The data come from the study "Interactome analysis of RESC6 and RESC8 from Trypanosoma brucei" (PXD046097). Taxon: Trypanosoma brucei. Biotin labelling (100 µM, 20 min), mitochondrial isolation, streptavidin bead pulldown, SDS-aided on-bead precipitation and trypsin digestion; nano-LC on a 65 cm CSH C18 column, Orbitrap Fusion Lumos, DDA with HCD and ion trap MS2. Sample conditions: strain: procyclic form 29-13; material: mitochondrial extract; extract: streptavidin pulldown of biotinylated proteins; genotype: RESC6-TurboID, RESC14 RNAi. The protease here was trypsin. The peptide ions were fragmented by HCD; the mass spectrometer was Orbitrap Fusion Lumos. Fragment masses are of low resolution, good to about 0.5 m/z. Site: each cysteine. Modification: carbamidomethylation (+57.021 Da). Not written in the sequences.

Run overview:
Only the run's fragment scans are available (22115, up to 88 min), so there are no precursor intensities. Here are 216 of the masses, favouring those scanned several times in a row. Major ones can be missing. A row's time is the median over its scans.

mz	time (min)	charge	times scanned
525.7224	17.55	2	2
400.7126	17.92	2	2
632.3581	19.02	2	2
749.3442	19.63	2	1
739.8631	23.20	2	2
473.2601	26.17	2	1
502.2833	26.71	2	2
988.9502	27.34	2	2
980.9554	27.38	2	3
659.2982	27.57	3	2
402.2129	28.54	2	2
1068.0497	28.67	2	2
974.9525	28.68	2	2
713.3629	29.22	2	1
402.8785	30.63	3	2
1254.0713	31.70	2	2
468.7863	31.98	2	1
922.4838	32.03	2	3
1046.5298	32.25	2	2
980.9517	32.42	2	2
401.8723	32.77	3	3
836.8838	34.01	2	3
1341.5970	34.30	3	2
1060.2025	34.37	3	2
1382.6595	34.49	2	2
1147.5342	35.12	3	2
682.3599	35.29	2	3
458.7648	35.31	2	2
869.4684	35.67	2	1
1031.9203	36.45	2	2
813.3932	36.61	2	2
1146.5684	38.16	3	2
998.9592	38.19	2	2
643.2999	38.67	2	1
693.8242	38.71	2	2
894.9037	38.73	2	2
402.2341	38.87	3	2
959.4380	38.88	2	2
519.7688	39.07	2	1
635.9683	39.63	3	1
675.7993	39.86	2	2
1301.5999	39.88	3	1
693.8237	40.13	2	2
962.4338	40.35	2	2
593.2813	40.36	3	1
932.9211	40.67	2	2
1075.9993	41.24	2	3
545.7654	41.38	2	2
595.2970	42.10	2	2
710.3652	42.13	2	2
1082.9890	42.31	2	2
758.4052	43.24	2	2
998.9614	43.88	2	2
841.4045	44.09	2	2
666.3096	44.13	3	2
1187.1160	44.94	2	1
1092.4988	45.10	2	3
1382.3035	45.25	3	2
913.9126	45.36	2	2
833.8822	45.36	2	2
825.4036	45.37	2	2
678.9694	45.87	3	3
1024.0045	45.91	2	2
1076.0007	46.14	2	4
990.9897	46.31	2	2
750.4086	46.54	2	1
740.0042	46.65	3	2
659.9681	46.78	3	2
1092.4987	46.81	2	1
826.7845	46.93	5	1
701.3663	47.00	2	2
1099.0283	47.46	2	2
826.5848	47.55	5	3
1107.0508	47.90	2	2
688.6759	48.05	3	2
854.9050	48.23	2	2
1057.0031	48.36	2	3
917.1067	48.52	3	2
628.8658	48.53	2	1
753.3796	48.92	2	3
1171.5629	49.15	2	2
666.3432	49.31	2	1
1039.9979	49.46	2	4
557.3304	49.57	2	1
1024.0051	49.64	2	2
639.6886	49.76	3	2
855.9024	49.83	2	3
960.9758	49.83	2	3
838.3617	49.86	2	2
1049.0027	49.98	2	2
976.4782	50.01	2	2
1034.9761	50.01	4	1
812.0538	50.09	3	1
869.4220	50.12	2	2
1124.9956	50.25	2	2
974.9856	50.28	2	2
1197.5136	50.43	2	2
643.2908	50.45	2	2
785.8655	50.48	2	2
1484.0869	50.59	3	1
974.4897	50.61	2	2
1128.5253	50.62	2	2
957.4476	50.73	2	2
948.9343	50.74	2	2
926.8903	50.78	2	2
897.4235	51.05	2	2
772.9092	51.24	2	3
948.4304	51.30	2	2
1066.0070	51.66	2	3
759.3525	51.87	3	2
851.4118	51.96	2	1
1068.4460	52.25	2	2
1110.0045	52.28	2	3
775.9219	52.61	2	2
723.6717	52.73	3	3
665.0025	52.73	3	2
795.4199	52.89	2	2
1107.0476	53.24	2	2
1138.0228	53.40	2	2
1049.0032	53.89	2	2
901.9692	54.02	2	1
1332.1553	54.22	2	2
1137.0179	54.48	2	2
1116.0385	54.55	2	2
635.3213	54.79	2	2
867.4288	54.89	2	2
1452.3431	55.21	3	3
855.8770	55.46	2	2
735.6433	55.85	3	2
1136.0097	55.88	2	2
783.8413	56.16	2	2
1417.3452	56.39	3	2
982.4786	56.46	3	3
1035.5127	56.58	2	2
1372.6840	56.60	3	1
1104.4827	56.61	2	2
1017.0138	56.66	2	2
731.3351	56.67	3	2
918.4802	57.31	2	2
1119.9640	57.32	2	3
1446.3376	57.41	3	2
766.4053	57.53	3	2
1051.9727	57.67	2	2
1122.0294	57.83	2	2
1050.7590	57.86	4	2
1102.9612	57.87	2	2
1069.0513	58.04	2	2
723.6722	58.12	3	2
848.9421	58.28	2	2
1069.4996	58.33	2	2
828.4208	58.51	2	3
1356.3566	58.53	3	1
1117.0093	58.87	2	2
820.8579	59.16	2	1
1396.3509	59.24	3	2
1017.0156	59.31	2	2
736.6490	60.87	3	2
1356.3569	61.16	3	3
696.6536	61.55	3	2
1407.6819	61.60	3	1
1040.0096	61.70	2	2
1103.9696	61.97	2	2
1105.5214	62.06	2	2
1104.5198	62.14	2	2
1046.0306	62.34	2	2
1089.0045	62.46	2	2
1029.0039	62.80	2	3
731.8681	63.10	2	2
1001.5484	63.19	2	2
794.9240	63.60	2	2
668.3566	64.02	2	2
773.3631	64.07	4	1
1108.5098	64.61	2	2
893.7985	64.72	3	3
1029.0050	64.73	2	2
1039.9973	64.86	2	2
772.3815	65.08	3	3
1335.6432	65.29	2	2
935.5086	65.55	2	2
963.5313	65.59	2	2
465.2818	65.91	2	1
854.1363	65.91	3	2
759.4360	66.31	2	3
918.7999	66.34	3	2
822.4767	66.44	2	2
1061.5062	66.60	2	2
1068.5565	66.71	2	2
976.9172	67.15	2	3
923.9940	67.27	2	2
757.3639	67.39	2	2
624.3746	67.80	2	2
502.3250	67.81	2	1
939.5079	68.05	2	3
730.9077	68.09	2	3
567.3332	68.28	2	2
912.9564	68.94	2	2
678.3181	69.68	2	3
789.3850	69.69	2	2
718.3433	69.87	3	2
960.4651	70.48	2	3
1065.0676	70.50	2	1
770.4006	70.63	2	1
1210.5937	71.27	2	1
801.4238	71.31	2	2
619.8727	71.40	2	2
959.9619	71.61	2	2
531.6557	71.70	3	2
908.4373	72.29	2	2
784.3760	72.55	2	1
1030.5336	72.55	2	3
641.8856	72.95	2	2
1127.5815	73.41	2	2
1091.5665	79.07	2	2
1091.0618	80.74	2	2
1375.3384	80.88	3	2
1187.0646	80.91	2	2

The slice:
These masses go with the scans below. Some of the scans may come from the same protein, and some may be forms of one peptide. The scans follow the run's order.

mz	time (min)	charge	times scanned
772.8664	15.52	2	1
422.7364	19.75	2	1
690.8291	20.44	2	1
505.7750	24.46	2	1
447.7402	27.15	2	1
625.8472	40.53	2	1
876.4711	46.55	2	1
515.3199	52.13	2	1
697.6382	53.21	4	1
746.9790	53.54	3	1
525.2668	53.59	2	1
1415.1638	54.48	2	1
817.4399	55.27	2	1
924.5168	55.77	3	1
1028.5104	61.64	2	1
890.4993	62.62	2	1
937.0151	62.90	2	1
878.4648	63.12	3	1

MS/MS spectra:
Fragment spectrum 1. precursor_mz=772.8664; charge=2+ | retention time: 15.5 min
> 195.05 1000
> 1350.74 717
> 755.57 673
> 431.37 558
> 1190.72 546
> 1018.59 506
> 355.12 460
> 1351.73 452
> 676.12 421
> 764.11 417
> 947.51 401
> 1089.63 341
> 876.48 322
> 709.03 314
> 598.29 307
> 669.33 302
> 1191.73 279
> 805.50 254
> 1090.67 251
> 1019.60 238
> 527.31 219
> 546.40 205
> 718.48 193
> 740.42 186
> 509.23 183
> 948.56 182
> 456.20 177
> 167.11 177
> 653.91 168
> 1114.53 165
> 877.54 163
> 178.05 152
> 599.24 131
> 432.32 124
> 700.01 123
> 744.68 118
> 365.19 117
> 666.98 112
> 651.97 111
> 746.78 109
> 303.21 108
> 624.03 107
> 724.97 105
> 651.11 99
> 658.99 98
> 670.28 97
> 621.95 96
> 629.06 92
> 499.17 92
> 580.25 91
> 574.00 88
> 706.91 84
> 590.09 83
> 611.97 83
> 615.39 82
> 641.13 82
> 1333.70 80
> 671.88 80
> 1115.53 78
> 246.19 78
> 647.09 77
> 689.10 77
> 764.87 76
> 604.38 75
Plausible peptides: {"GHCTAAAASGDDKRK": "99%"}
From: Gim5B protein (Tb09.211.2740, Q38DN0)
Fragment ions:
* 167.11 = a2
* 195.05 = b2
* 303.21 = y2
* 355.12 = b3
* 431.37 = y3
* 432.32 = y3 13C
* 456.20 = b4
* 499.17 = a5
* 509.23 = b5-H2O
* 527.31 = b5
* 546.40 = y4
* 580.25 = b6-H2O
* 598.29 = b6
* 599.24 = b6 13C
* 621.95 = b13++
* 666.98 = y13-H2O++
* 669.33 = b7
* 670.28 = b7 13C
* 676.12 = y13++
* 700.01 = b14++
* 718.48 = y6
* 740.42 = b8
* 744.68 = y14++
* 764.11 = precursor-H2O++
* 805.50 = y7
* 876.48 = y8
* 877.54 = y8 13C
* 947.51 = y9
* 948.56 = y9 13C
* 1018.59 = y10
* 1019.60 = y10 13C
* 1089.63 = y11
* 1090.67 = y11 13C
* 1114.53 = b12
* 1115.53 = b12 13C
* 1190.72 = y12
* 1191.73 = y12 13C
* 1333.70 = y13-NH3
* 1350.74 = y13
* 1351.73 = y13 13C

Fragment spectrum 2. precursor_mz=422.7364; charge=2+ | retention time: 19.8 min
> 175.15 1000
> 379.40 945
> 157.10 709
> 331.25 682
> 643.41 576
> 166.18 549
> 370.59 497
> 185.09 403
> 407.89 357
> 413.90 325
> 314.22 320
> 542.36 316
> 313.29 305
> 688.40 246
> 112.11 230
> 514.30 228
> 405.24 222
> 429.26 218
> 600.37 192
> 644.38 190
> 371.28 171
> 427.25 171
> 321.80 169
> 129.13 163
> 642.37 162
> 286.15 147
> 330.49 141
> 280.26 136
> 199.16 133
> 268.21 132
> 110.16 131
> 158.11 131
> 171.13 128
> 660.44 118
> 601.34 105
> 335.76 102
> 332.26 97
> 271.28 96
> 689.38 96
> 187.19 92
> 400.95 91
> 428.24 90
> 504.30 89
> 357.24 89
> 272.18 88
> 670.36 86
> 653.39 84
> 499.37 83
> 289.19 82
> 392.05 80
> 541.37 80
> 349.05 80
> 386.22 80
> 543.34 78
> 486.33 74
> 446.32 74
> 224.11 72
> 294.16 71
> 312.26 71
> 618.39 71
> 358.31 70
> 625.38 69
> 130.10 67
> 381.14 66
Plausible peptides: {"SPTIDRR": "99%"}
From: Chaperone protein DNAJ, putative (Tb07.15M23.340, Q57Y63)
Fragment ions:
* 157.10 = a2 or y1-H2O
* 175.15 = y1
* 185.09 = b2
* 268.21 = b3-H2O
* 280.26 = y4++
* 286.15 = b3
* 313.29 = y2-H2O
* 331.25 = y2
* 379.40 = y6++
* 381.14 = b4-H2O
* 413.90 = precursor-H2O++
* 429.26 = y3-NH3
* 446.32 = y3
* 486.33 = a5
* 514.30 = b5
* 541.37 = y4-H2O
* 642.37 = y5-H2O or a6
* 653.39 = b6-NH3
* 660.44 = y5
* 670.36 = b6

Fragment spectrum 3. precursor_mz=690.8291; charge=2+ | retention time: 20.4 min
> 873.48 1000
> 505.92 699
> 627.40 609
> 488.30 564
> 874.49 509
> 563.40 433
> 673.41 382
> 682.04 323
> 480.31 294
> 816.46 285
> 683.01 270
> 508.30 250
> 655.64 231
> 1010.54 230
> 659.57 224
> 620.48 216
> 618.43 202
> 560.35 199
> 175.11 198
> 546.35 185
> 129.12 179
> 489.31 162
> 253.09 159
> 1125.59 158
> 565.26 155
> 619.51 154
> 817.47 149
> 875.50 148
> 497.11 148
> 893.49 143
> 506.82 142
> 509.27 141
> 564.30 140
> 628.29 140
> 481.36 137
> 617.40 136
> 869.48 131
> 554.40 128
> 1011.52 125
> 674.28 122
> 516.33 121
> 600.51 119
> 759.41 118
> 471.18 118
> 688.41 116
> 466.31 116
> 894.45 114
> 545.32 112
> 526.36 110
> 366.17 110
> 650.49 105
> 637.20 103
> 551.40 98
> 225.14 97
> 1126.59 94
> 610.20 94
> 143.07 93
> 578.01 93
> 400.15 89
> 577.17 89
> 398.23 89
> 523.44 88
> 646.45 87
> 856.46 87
Plausible peptides: {"AAIDHGGAAEPSER": "99%"}
From: RanBP2-type domain-containing protein (Tb10.406.0230, Q389R0)
Fragment ions:
* 143.07 = b2
* 175.11 = y1
* 480.31 = a5
* 488.30 = y4
* 489.31 = y4 13C
* 505.92 = y10++
* 508.30 = b5
* 563.40 = y11++
* 565.26 = b6
* 617.40 = y5
* 682.04 = precursor-H2O++
* 688.41 = y6
* 759.41 = y7
* 816.46 = y8
* 817.47 = y8 13C
* 856.46 = y9-NH3
* 873.48 = y9
* 874.49 = y9 13C
* 893.49 = b10
* 1010.54 = y10
* 1011.52 = y10 13C
* 1125.59 = y11
* 1126.59 = y11 13C

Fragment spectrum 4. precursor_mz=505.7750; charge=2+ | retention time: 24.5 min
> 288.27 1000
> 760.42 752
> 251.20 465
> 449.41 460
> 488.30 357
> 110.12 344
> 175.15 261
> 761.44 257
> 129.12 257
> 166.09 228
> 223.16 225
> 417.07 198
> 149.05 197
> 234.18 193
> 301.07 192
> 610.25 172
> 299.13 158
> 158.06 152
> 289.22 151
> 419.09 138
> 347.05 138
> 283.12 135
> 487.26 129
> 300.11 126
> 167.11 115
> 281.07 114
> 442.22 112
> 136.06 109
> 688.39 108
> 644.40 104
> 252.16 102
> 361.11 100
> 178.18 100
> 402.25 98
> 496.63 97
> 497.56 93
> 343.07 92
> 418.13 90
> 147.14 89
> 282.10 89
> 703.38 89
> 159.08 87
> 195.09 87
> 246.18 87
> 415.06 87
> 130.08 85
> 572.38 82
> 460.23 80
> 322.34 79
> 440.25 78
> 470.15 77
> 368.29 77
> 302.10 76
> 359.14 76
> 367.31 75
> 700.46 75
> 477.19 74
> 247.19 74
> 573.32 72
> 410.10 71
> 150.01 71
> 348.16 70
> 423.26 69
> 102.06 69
Plausible peptides: {"LHGNSVDIR": "99%"}
From: Uncharacterized protein (Tb11.02.1350, Q386C8)
Fragment ions:
* 110.12 = imm. H
* 175.15 = y1
* 223.16 = a2
* 251.20 = b2
* 288.27 = y2
* 449.41 = y8++
* 572.38 = y5-NH3
* 703.38 = y6
* 760.42 = y7
* 761.44 = y7 13C

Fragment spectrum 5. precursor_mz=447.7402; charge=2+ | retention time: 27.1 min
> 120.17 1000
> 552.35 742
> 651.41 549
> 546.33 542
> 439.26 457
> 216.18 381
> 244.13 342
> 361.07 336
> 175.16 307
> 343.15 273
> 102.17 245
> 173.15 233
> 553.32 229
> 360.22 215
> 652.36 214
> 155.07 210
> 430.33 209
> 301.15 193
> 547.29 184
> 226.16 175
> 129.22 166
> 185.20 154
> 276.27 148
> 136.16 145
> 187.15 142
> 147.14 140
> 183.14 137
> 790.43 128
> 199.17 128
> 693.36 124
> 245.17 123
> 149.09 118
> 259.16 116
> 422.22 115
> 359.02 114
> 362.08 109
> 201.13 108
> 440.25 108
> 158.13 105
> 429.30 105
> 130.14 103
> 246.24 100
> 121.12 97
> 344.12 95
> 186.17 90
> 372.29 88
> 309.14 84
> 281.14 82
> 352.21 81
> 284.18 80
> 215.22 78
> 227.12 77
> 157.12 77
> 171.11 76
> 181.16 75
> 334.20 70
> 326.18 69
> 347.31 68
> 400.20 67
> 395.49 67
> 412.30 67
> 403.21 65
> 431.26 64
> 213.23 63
Plausible peptides: {"NEVIYTR": "99%"}
From: Large ribosomal subunit protein uL4m (Tb11.02.3810, Q385G8)
Fragment ions:
* 136.16 = imm. Y
* 157.12 = y1-H2O
* 158.13 = y1-NH3
* 175.16 = y1
* 216.18 = a2
* 226.16 = b2-H2O
* 244.13 = b2
* 259.16 = y2-NH3
* 276.27 = y2
* 326.18 = b3-NH3
* 343.15 = b3
* 422.22 = y3-NH3
* 552.35 = y4
* 553.32 = y4 13C
* 651.41 = y5
* 652.36 = y5 13C

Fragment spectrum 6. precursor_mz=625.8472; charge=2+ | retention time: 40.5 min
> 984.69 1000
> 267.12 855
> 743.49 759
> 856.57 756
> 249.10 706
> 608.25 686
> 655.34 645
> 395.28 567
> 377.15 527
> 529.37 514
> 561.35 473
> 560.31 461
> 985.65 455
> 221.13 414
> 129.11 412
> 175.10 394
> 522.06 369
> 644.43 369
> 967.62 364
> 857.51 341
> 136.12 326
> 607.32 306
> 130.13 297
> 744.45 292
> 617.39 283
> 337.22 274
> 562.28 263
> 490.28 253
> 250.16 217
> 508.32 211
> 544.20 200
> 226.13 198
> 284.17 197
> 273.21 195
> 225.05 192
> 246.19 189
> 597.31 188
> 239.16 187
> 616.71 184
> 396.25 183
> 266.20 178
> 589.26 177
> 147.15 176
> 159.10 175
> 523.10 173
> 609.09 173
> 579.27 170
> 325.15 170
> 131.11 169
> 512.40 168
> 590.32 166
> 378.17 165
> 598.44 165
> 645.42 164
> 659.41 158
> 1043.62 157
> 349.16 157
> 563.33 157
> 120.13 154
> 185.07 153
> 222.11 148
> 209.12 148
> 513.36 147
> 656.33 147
Plausible peptides: {"EHQIVDQLIR": "99%"}
From: Small ribosomal subunit protein uS5 (Tb10.61.1960, Q388D3)
Fragment ions:
* 175.10 = y1
* 239.16 = a2
* 249.10 = b2-H2O
* 267.12 = b2
* 377.15 = b3-H2O
* 395.28 = b3
* 396.25 = b3 13C
* 490.28 = b4-H2O
* 508.32 = b4
* 512.40 = y4-NH3
* 529.37 = y4
* 561.35 = y9++
* 589.26 = b5-H2O
* 607.32 = b5
* 644.43 = y5
* 645.42 = y5 13C
* 743.49 = y6
* 744.45 = y6 13C
* 856.57 = y7
* 857.51 = y7 13C
* 984.69 = y8
* 985.65 = y8 13C

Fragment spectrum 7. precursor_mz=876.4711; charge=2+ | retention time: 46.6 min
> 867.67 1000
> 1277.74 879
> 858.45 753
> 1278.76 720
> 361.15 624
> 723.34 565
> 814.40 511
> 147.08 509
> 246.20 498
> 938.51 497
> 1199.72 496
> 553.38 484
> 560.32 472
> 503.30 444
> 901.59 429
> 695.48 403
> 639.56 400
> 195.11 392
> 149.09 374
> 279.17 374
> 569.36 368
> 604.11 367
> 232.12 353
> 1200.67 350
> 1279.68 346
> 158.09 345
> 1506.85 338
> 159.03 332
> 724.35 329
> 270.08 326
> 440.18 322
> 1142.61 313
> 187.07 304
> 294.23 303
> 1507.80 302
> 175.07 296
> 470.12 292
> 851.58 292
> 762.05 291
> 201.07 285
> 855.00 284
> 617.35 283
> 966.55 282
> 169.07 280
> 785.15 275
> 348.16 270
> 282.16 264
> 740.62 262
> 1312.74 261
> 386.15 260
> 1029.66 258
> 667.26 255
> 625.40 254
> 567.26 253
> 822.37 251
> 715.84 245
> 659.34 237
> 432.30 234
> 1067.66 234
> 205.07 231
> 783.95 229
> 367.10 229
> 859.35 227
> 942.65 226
Plausible peptides: {"HGSSALGIQSPLTAADVK": "99%"}
From: Uncharacterized protein (Tb03.27C5.230, Q57ZM6)
Fragment ions:
* 147.08 = y1
* 195.11 = b2
* 246.20 = y2
* 282.16 = b3
* 361.15 = y3
* 432.30 = y4
* 440.18 = b5
* 503.30 = y5
* 553.38 = b6
* 604.11 = y6
* 625.40 = b13++
* 723.34 = b8
* 724.35 = b8 13C
* 814.40 = y8
* 851.58 = b9
* 867.67 = precursor-H2O++
* 901.59 = y9
* 938.51 = b10
* 1029.66 = y10
* 1142.61 = y11
* 1199.72 = y12
* 1200.67 = y12 13C
* 1312.74 = y13
* 1506.85 = b16
* 1507.80 = b16 13C

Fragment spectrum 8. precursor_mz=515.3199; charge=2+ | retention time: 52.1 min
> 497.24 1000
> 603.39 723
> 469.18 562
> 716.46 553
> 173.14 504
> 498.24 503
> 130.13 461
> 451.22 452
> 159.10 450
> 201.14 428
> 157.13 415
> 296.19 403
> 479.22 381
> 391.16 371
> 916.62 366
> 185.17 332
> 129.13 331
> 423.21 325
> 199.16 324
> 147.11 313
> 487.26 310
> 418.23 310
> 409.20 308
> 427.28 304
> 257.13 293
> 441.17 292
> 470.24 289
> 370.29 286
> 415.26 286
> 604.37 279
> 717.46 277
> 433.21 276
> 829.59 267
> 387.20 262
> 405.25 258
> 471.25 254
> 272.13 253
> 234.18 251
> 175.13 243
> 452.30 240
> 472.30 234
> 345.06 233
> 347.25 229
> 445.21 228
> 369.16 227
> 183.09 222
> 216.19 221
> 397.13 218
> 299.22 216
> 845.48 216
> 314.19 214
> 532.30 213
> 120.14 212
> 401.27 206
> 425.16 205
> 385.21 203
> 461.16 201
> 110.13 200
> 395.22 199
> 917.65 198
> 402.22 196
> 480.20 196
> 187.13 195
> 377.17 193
Plausible peptides: {"LSLLANALSK": "99%"}
From: Gim5B protein (Tb09.211.2740, Q38DN0)
Fragment ions:
* 129.13 = y1-H2O
* 147.11 = y1
* 173.14 = a2
* 183.09 = b2-H2O
* 201.14 = b2
* 216.19 = y2-H2O
* 234.18 = y2
* 296.19 = b3-H2O
* 314.19 = b3
* 347.25 = y3
* 401.27 = y4-NH3
* 409.20 = b4-H2O
* 415.26 = y8++
* 418.23 = y4
* 427.28 = b4
* 532.30 = y5
* 603.39 = y6
* 604.37 = y6 13C
* 716.46 = y7
* 717.46 = y7 13C
* 829.59 = y8
* 916.62 = y9
* 917.65 = y9 13C

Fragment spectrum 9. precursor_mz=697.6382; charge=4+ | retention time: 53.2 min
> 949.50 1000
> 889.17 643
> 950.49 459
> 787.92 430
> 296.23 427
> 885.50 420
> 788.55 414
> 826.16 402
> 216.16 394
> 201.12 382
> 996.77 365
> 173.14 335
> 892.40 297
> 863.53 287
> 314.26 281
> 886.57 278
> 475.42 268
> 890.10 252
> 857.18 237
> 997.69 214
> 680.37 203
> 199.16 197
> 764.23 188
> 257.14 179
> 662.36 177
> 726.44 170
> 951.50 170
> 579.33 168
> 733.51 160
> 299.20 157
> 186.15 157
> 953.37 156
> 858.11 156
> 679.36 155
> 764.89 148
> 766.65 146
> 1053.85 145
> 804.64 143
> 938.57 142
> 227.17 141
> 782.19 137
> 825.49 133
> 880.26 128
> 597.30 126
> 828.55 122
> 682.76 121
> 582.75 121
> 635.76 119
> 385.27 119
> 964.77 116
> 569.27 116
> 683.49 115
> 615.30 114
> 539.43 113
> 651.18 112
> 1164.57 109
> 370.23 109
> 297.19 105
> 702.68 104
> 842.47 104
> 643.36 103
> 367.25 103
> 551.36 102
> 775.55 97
Plausible peptides: {"LSLLANALSKPTLTSLSKPTGDM[+15.9949]VASR": "99%"}
From: Gim5B protein (Tb09.211.2740, Q38DN0)
Fragment ions:
* 173.14 = a2
* 201.12 = b2
* 296.23 = b3-H2O
* 314.26 = b3
* 475.42 = y9++
* 539.43 = y10++
* 579.33 = y5
* 662.36 = b13++
* 682.76 = y13++
* 683.49 = b7
* 702.68 = y20+++
* 726.44 = y21+++
* 787.92 = y23+++
* 863.53 = y25+++
* 889.17 = y17++
* 892.40 = y26+++
* 949.50 = y9
* 950.49 = y9 13C
* 953.37 = y18++
* 996.77 = y19++
* 1164.57 = y11

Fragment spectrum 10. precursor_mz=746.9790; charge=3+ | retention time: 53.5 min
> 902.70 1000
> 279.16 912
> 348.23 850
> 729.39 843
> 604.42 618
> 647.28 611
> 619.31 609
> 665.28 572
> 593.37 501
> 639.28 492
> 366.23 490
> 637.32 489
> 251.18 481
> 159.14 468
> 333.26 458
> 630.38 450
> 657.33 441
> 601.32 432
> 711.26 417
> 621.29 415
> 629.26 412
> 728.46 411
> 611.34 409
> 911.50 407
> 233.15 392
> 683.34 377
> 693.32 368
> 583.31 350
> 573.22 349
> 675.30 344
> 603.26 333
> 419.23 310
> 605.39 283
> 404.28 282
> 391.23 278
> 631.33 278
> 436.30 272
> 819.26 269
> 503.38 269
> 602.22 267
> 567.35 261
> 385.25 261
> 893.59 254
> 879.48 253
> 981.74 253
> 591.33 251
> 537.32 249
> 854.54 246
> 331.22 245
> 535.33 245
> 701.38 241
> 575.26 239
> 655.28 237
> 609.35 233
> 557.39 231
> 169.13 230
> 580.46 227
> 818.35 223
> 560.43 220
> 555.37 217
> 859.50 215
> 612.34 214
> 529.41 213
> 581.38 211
Plausible peptides: none found

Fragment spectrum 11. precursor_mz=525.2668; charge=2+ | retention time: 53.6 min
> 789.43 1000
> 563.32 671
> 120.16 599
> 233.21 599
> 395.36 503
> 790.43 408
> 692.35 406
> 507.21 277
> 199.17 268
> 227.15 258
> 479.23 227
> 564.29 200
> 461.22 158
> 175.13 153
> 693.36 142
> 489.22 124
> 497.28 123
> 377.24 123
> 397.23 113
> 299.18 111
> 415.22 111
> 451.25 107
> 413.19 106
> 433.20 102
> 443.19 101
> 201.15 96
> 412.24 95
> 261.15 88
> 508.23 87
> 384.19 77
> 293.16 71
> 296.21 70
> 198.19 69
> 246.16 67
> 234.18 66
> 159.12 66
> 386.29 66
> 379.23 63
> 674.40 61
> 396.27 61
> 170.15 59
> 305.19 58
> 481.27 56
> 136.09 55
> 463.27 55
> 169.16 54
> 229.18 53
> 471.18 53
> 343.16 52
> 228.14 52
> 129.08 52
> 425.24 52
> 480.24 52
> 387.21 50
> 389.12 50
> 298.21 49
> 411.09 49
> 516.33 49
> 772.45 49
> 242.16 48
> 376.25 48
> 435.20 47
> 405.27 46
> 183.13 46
Plausible peptides: {"FLPEWMAR": "99%"}
From: Chaperone protein DNAJ, putative (Tb07.15M23.340, Q57Y63)
Fragment ions:
* 159.12 = imm. W
* 175.13 = y1
* 229.18 = y2-NH3
* 233.21 = a2
* 246.16 = y2
* 261.15 = b2
* 377.24 = y3
* 395.36 = y6++
* 516.33 = precursor-H2O++
* 563.32 = y4
* 564.29 = y4 13C
* 674.40 = y5-H2O
* 692.35 = y5
* 693.36 = y5 13C
* 772.45 = y6-NH3
* 789.43 = y6
* 790.43 = y6 13C

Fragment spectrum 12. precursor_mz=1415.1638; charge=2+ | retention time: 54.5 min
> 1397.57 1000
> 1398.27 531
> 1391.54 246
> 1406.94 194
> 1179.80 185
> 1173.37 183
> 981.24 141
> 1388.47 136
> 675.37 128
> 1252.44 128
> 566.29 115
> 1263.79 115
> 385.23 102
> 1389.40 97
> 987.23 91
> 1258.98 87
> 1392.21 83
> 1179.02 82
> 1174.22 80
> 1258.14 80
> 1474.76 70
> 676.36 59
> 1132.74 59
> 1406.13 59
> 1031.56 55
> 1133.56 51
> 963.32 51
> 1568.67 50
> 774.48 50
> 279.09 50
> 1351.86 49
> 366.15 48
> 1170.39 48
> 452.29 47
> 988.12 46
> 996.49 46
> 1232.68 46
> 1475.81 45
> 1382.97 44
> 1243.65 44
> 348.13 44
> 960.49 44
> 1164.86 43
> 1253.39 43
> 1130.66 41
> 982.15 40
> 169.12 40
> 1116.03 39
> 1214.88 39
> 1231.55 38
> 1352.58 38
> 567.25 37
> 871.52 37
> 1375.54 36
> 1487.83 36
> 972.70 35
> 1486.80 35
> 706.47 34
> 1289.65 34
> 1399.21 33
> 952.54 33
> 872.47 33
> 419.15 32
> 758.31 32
Plausible peptides: no peptide assigned

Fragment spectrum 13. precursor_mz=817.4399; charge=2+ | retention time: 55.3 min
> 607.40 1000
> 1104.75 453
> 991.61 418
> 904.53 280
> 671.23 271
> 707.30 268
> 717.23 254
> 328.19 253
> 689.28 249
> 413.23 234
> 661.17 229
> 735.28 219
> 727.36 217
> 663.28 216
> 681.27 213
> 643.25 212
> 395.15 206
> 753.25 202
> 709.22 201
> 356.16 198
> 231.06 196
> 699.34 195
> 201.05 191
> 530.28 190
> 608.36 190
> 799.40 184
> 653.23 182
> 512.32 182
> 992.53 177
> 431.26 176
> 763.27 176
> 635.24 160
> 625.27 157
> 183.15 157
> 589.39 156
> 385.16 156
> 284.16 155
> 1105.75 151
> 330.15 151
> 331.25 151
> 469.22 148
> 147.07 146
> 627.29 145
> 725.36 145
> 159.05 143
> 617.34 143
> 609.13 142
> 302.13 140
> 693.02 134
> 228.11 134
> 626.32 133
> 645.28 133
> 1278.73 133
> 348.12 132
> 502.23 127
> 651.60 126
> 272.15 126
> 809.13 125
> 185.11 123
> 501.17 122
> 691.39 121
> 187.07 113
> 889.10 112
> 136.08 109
Plausible peptides: {"EATEVLSSPIPSYLK": "99%"}
From: Oxidoreductase, putative (Tb10.6k15.0820, Q38A19)
Fragment ions:
* 136.08 = imm. Y
* 147.07 = y1
* 183.15 = b2-H2O
* 201.05 = b2
* 284.16 = b3-H2O
* 302.13 = b3
* 413.23 = b4-H2O
* 431.26 = b4
* 502.23 = a5
* 512.32 = b5-H2O
* 530.28 = b5
* 589.39 = y5-H2O
* 607.40 = y5
* 608.36 = y5 13C
* 625.27 = b6-H2O
* 643.25 = b6
* 799.40 = b8-H2O
* 904.53 = y8
* 991.61 = y9
* 992.53 = y9 13C
* 1104.75 = y10
* 1105.75 = y10 13C

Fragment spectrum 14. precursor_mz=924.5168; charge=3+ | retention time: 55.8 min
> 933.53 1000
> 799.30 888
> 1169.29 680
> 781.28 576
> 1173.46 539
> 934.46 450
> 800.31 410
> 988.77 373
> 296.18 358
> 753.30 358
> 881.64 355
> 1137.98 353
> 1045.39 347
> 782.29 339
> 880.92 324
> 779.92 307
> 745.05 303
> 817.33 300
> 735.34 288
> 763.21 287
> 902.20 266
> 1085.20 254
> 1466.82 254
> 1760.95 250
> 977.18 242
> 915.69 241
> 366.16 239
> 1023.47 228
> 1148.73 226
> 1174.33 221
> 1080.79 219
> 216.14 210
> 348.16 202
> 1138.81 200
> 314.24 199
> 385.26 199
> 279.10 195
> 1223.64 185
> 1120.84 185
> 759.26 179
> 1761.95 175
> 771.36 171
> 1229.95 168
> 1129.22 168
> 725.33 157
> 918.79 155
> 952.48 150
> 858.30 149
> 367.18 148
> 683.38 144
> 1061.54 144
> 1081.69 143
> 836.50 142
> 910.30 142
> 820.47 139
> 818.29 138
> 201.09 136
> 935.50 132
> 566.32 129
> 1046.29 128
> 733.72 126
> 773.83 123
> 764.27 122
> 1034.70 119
Relative to scan 9, this peptide measures about 16.00 Da lighter. The peaks in common include scan 9's b2, b3 and b7. Moved by the same mass, divided by the ion's charge: that scan's y9 to 933.53, y11 to 1148.73, y17++ to 880.92, y19++ to 988.77.
Plausible peptides: {"LSLLANALSKPTLTSLSKPTGDMVASR": "99%"}
From: Gim5B protein (Tb09.211.2740, Q38DN0)
Fragment ions:
* 201.09 = b2
* 296.18 = b3-H2O
* 314.24 = b3
* 683.38 = b7
* 725.33 = y14++
* 735.34 = y7
* 820.47 = y24+++
* 836.50 = y8
* 880.92 = y17++
* 918.79 = precursor-H2O+++
* 933.53 = y9
* 934.46 = y9 13C
* 988.77 = y19++
* 1045.39 = y20++
* 1061.54 = y10
* 1080.79 = y21++
* 1137.98 = y22++
* 1148.73 = y11
* 1173.46 = y23++
* 1229.95 = y24++
* 1760.95 = y17
* 1761.95 = y17 13C

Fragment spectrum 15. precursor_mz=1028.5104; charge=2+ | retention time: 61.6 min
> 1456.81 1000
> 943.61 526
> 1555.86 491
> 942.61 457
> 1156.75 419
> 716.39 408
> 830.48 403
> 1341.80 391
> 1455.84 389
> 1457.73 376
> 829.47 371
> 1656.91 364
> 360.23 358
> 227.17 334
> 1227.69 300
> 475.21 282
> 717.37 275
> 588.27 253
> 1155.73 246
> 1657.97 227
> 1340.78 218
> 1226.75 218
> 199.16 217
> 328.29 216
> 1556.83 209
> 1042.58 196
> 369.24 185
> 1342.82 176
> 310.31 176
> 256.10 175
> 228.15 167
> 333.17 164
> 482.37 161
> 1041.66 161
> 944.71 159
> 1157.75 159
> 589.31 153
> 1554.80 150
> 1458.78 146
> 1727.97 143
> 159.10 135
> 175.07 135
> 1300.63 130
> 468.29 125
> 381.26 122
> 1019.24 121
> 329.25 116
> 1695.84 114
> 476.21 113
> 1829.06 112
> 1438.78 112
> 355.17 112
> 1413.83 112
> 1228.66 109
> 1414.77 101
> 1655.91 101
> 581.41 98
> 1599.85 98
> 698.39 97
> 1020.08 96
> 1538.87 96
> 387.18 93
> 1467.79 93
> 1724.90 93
Plausible peptides: no reliable match

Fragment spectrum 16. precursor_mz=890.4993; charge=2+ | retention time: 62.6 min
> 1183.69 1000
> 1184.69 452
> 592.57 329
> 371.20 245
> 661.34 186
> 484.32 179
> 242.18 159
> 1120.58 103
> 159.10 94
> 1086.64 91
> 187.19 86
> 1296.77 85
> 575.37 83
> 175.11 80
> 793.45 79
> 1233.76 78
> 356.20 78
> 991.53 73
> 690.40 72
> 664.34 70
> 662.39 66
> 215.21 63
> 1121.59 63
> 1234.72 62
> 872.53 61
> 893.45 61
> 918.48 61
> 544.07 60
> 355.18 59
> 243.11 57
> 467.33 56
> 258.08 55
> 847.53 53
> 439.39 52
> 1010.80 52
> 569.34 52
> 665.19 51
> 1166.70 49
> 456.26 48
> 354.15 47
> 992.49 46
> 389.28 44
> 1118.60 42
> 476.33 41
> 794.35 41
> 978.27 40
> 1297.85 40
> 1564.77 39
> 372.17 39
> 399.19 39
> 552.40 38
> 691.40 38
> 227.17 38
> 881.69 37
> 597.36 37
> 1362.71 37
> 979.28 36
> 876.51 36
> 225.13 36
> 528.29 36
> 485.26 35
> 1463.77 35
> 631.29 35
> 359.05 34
Plausible peptides: {"LQELLPPLADDVTVTR": "99%"}
From: RanBP2-type domain-containing protein (Tb10.406.0230, Q389R0)
Fragment ions:
* 175.11 = y1
* 225.13 = b2-NH3
* 242.18 = b2
* 354.15 = b3-NH3
* 371.20 = b3
* 372.17 = b3 13C
* 456.26 = a4
* 467.33 = b4-NH3
* 476.33 = y4
* 484.32 = b4
* 485.26 = b4 13C
* 569.34 = a5
* 575.37 = y5
* 592.57 = y11++
* 597.36 = b5
* 690.40 = y6
* 691.40 = y6 13C
* 876.51 = y8
* 881.69 = precursor-H2O++
* 1086.64 = y10
* 1166.70 = y11-NH3
* 1183.69 = y11
* 1184.69 = y11 13C
* 1296.77 = y12
* 1297.85 = y12 13C

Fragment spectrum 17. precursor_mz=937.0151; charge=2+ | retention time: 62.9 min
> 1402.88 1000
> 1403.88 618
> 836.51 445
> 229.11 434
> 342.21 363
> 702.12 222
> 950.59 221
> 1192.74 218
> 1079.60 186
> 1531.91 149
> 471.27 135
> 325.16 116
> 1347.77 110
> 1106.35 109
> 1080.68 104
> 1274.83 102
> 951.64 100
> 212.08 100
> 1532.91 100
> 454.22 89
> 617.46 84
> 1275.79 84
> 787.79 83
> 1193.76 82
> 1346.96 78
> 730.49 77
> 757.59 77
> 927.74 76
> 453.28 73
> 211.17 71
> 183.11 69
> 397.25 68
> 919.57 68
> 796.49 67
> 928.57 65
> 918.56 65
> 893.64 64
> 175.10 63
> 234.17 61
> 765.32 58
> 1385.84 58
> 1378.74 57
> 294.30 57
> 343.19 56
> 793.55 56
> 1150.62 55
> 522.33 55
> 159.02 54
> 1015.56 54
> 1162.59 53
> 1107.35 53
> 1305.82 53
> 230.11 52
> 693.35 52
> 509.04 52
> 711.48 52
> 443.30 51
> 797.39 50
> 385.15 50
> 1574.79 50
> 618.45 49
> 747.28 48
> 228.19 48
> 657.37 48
Plausible peptides: {"NNLEPILEGYISNLRK": "99%"}
Fragment ions:
* 211.17 = b2-H2O
* 212.08 = b2-NH3
* 229.11 = b2
* 325.16 = b3-NH3
* 342.21 = b3
* 443.30 = a4
* 453.28 = b4-H2O
* 454.22 = b4-NH3
* 471.27 = b4
* 617.46 = y5
* 702.12 = y12++
* 730.49 = y6
* 893.64 = y7
* 950.59 = y8
* 951.64 = y8 13C
* 1079.60 = y9
* 1080.68 = y9 13C
* 1192.74 = y10
* 1193.76 = y10 13C
* 1305.82 = y11
* 1385.84 = y12-NH3
* 1402.88 = y12
* 1403.88 = y12 13C
* 1531.91 = y13
* 1532.91 = y13 13C

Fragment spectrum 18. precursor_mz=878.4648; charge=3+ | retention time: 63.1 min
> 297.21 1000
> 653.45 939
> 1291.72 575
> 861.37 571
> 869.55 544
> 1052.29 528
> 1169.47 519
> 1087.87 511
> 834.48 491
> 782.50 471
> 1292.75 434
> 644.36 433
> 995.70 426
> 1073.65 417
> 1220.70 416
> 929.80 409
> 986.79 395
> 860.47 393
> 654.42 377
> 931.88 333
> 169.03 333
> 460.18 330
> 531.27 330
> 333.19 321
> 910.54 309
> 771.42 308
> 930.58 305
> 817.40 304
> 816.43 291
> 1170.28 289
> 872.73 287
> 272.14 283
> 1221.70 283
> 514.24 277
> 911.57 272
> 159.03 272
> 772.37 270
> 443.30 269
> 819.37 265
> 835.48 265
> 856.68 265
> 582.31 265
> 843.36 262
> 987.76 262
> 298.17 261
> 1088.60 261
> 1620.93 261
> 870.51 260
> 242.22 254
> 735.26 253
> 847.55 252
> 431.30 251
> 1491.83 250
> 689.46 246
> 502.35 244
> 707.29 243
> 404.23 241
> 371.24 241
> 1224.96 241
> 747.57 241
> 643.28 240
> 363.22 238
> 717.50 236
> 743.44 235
Plausible peptides: no confident match

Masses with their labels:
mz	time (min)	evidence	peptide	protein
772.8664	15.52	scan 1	GHCTAAAASGDDKRK	Gim5B protein (Q38DN0)
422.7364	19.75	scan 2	SPTIDRR	Tb07.15M23.340
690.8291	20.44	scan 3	AAIDHGGAAEPSER	RanBP2-type domain-containing protein (Q389R0)
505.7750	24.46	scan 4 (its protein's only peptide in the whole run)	LHGNSVDIR	Uncharacterized protein (Q386C8) (rests on one peptide)
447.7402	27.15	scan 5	NEVIYTR	Large ribosomal subunit protein uL4m (Q385G8)
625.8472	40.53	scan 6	EHQIVDQLIR	Small ribosomal subunit protein uS5 (Q388D3)
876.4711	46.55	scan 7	HGSSALGIQSPLTAADVK	Tb03.27C5.230
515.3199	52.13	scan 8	LSLLANALSK	Gim5B protein (Q38DN0)
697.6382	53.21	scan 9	LSLLANALSKPTLTSLSKPTGDM[+15.9949]VASR	Gim5B protein (Q38DN0)
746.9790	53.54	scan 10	unlabelled	-
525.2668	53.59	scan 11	FLPEWMAR	Tb07.15M23.340
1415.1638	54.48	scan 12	unlabelled	-
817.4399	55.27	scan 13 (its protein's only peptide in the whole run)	EATEVLSSPIPSYLK	Oxidoreductase, putative (Q38A19) (rests on one peptide)
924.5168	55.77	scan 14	LSLLANALSKPTLTSLSKPTGDMVASR	Gim5B protein (Q38DN0)
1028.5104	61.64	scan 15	unlabelled	-
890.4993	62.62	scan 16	LQELLPPLADDVTVTR	RanBP2-type domain-containing protein (Q389R0)
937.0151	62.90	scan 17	NNLEPILEGYISNLRK	-
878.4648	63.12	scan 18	unlabelled	-

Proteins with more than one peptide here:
- Scans 1, 8, 9 and 14: 3 peptides of Gim5B protein (Tb09.211.2740, Q38DN0). These scans cover residues 61-87 and 149-163 of its 241 residues.
- Scans 2 and 11: 2 peptides of Chaperone protein DNAJ, putative (Tb07.15M23.340, Q57Y63). These scans cover residues 132-138 and 153-160 of its 257 residues.
- Scans 3 and 16: 2 peptides of RanBP2-type domain-containing protein (Tb10.406.0230, Q389R0). These scans cover residues 142-155 and 199-214 of its 993 residues.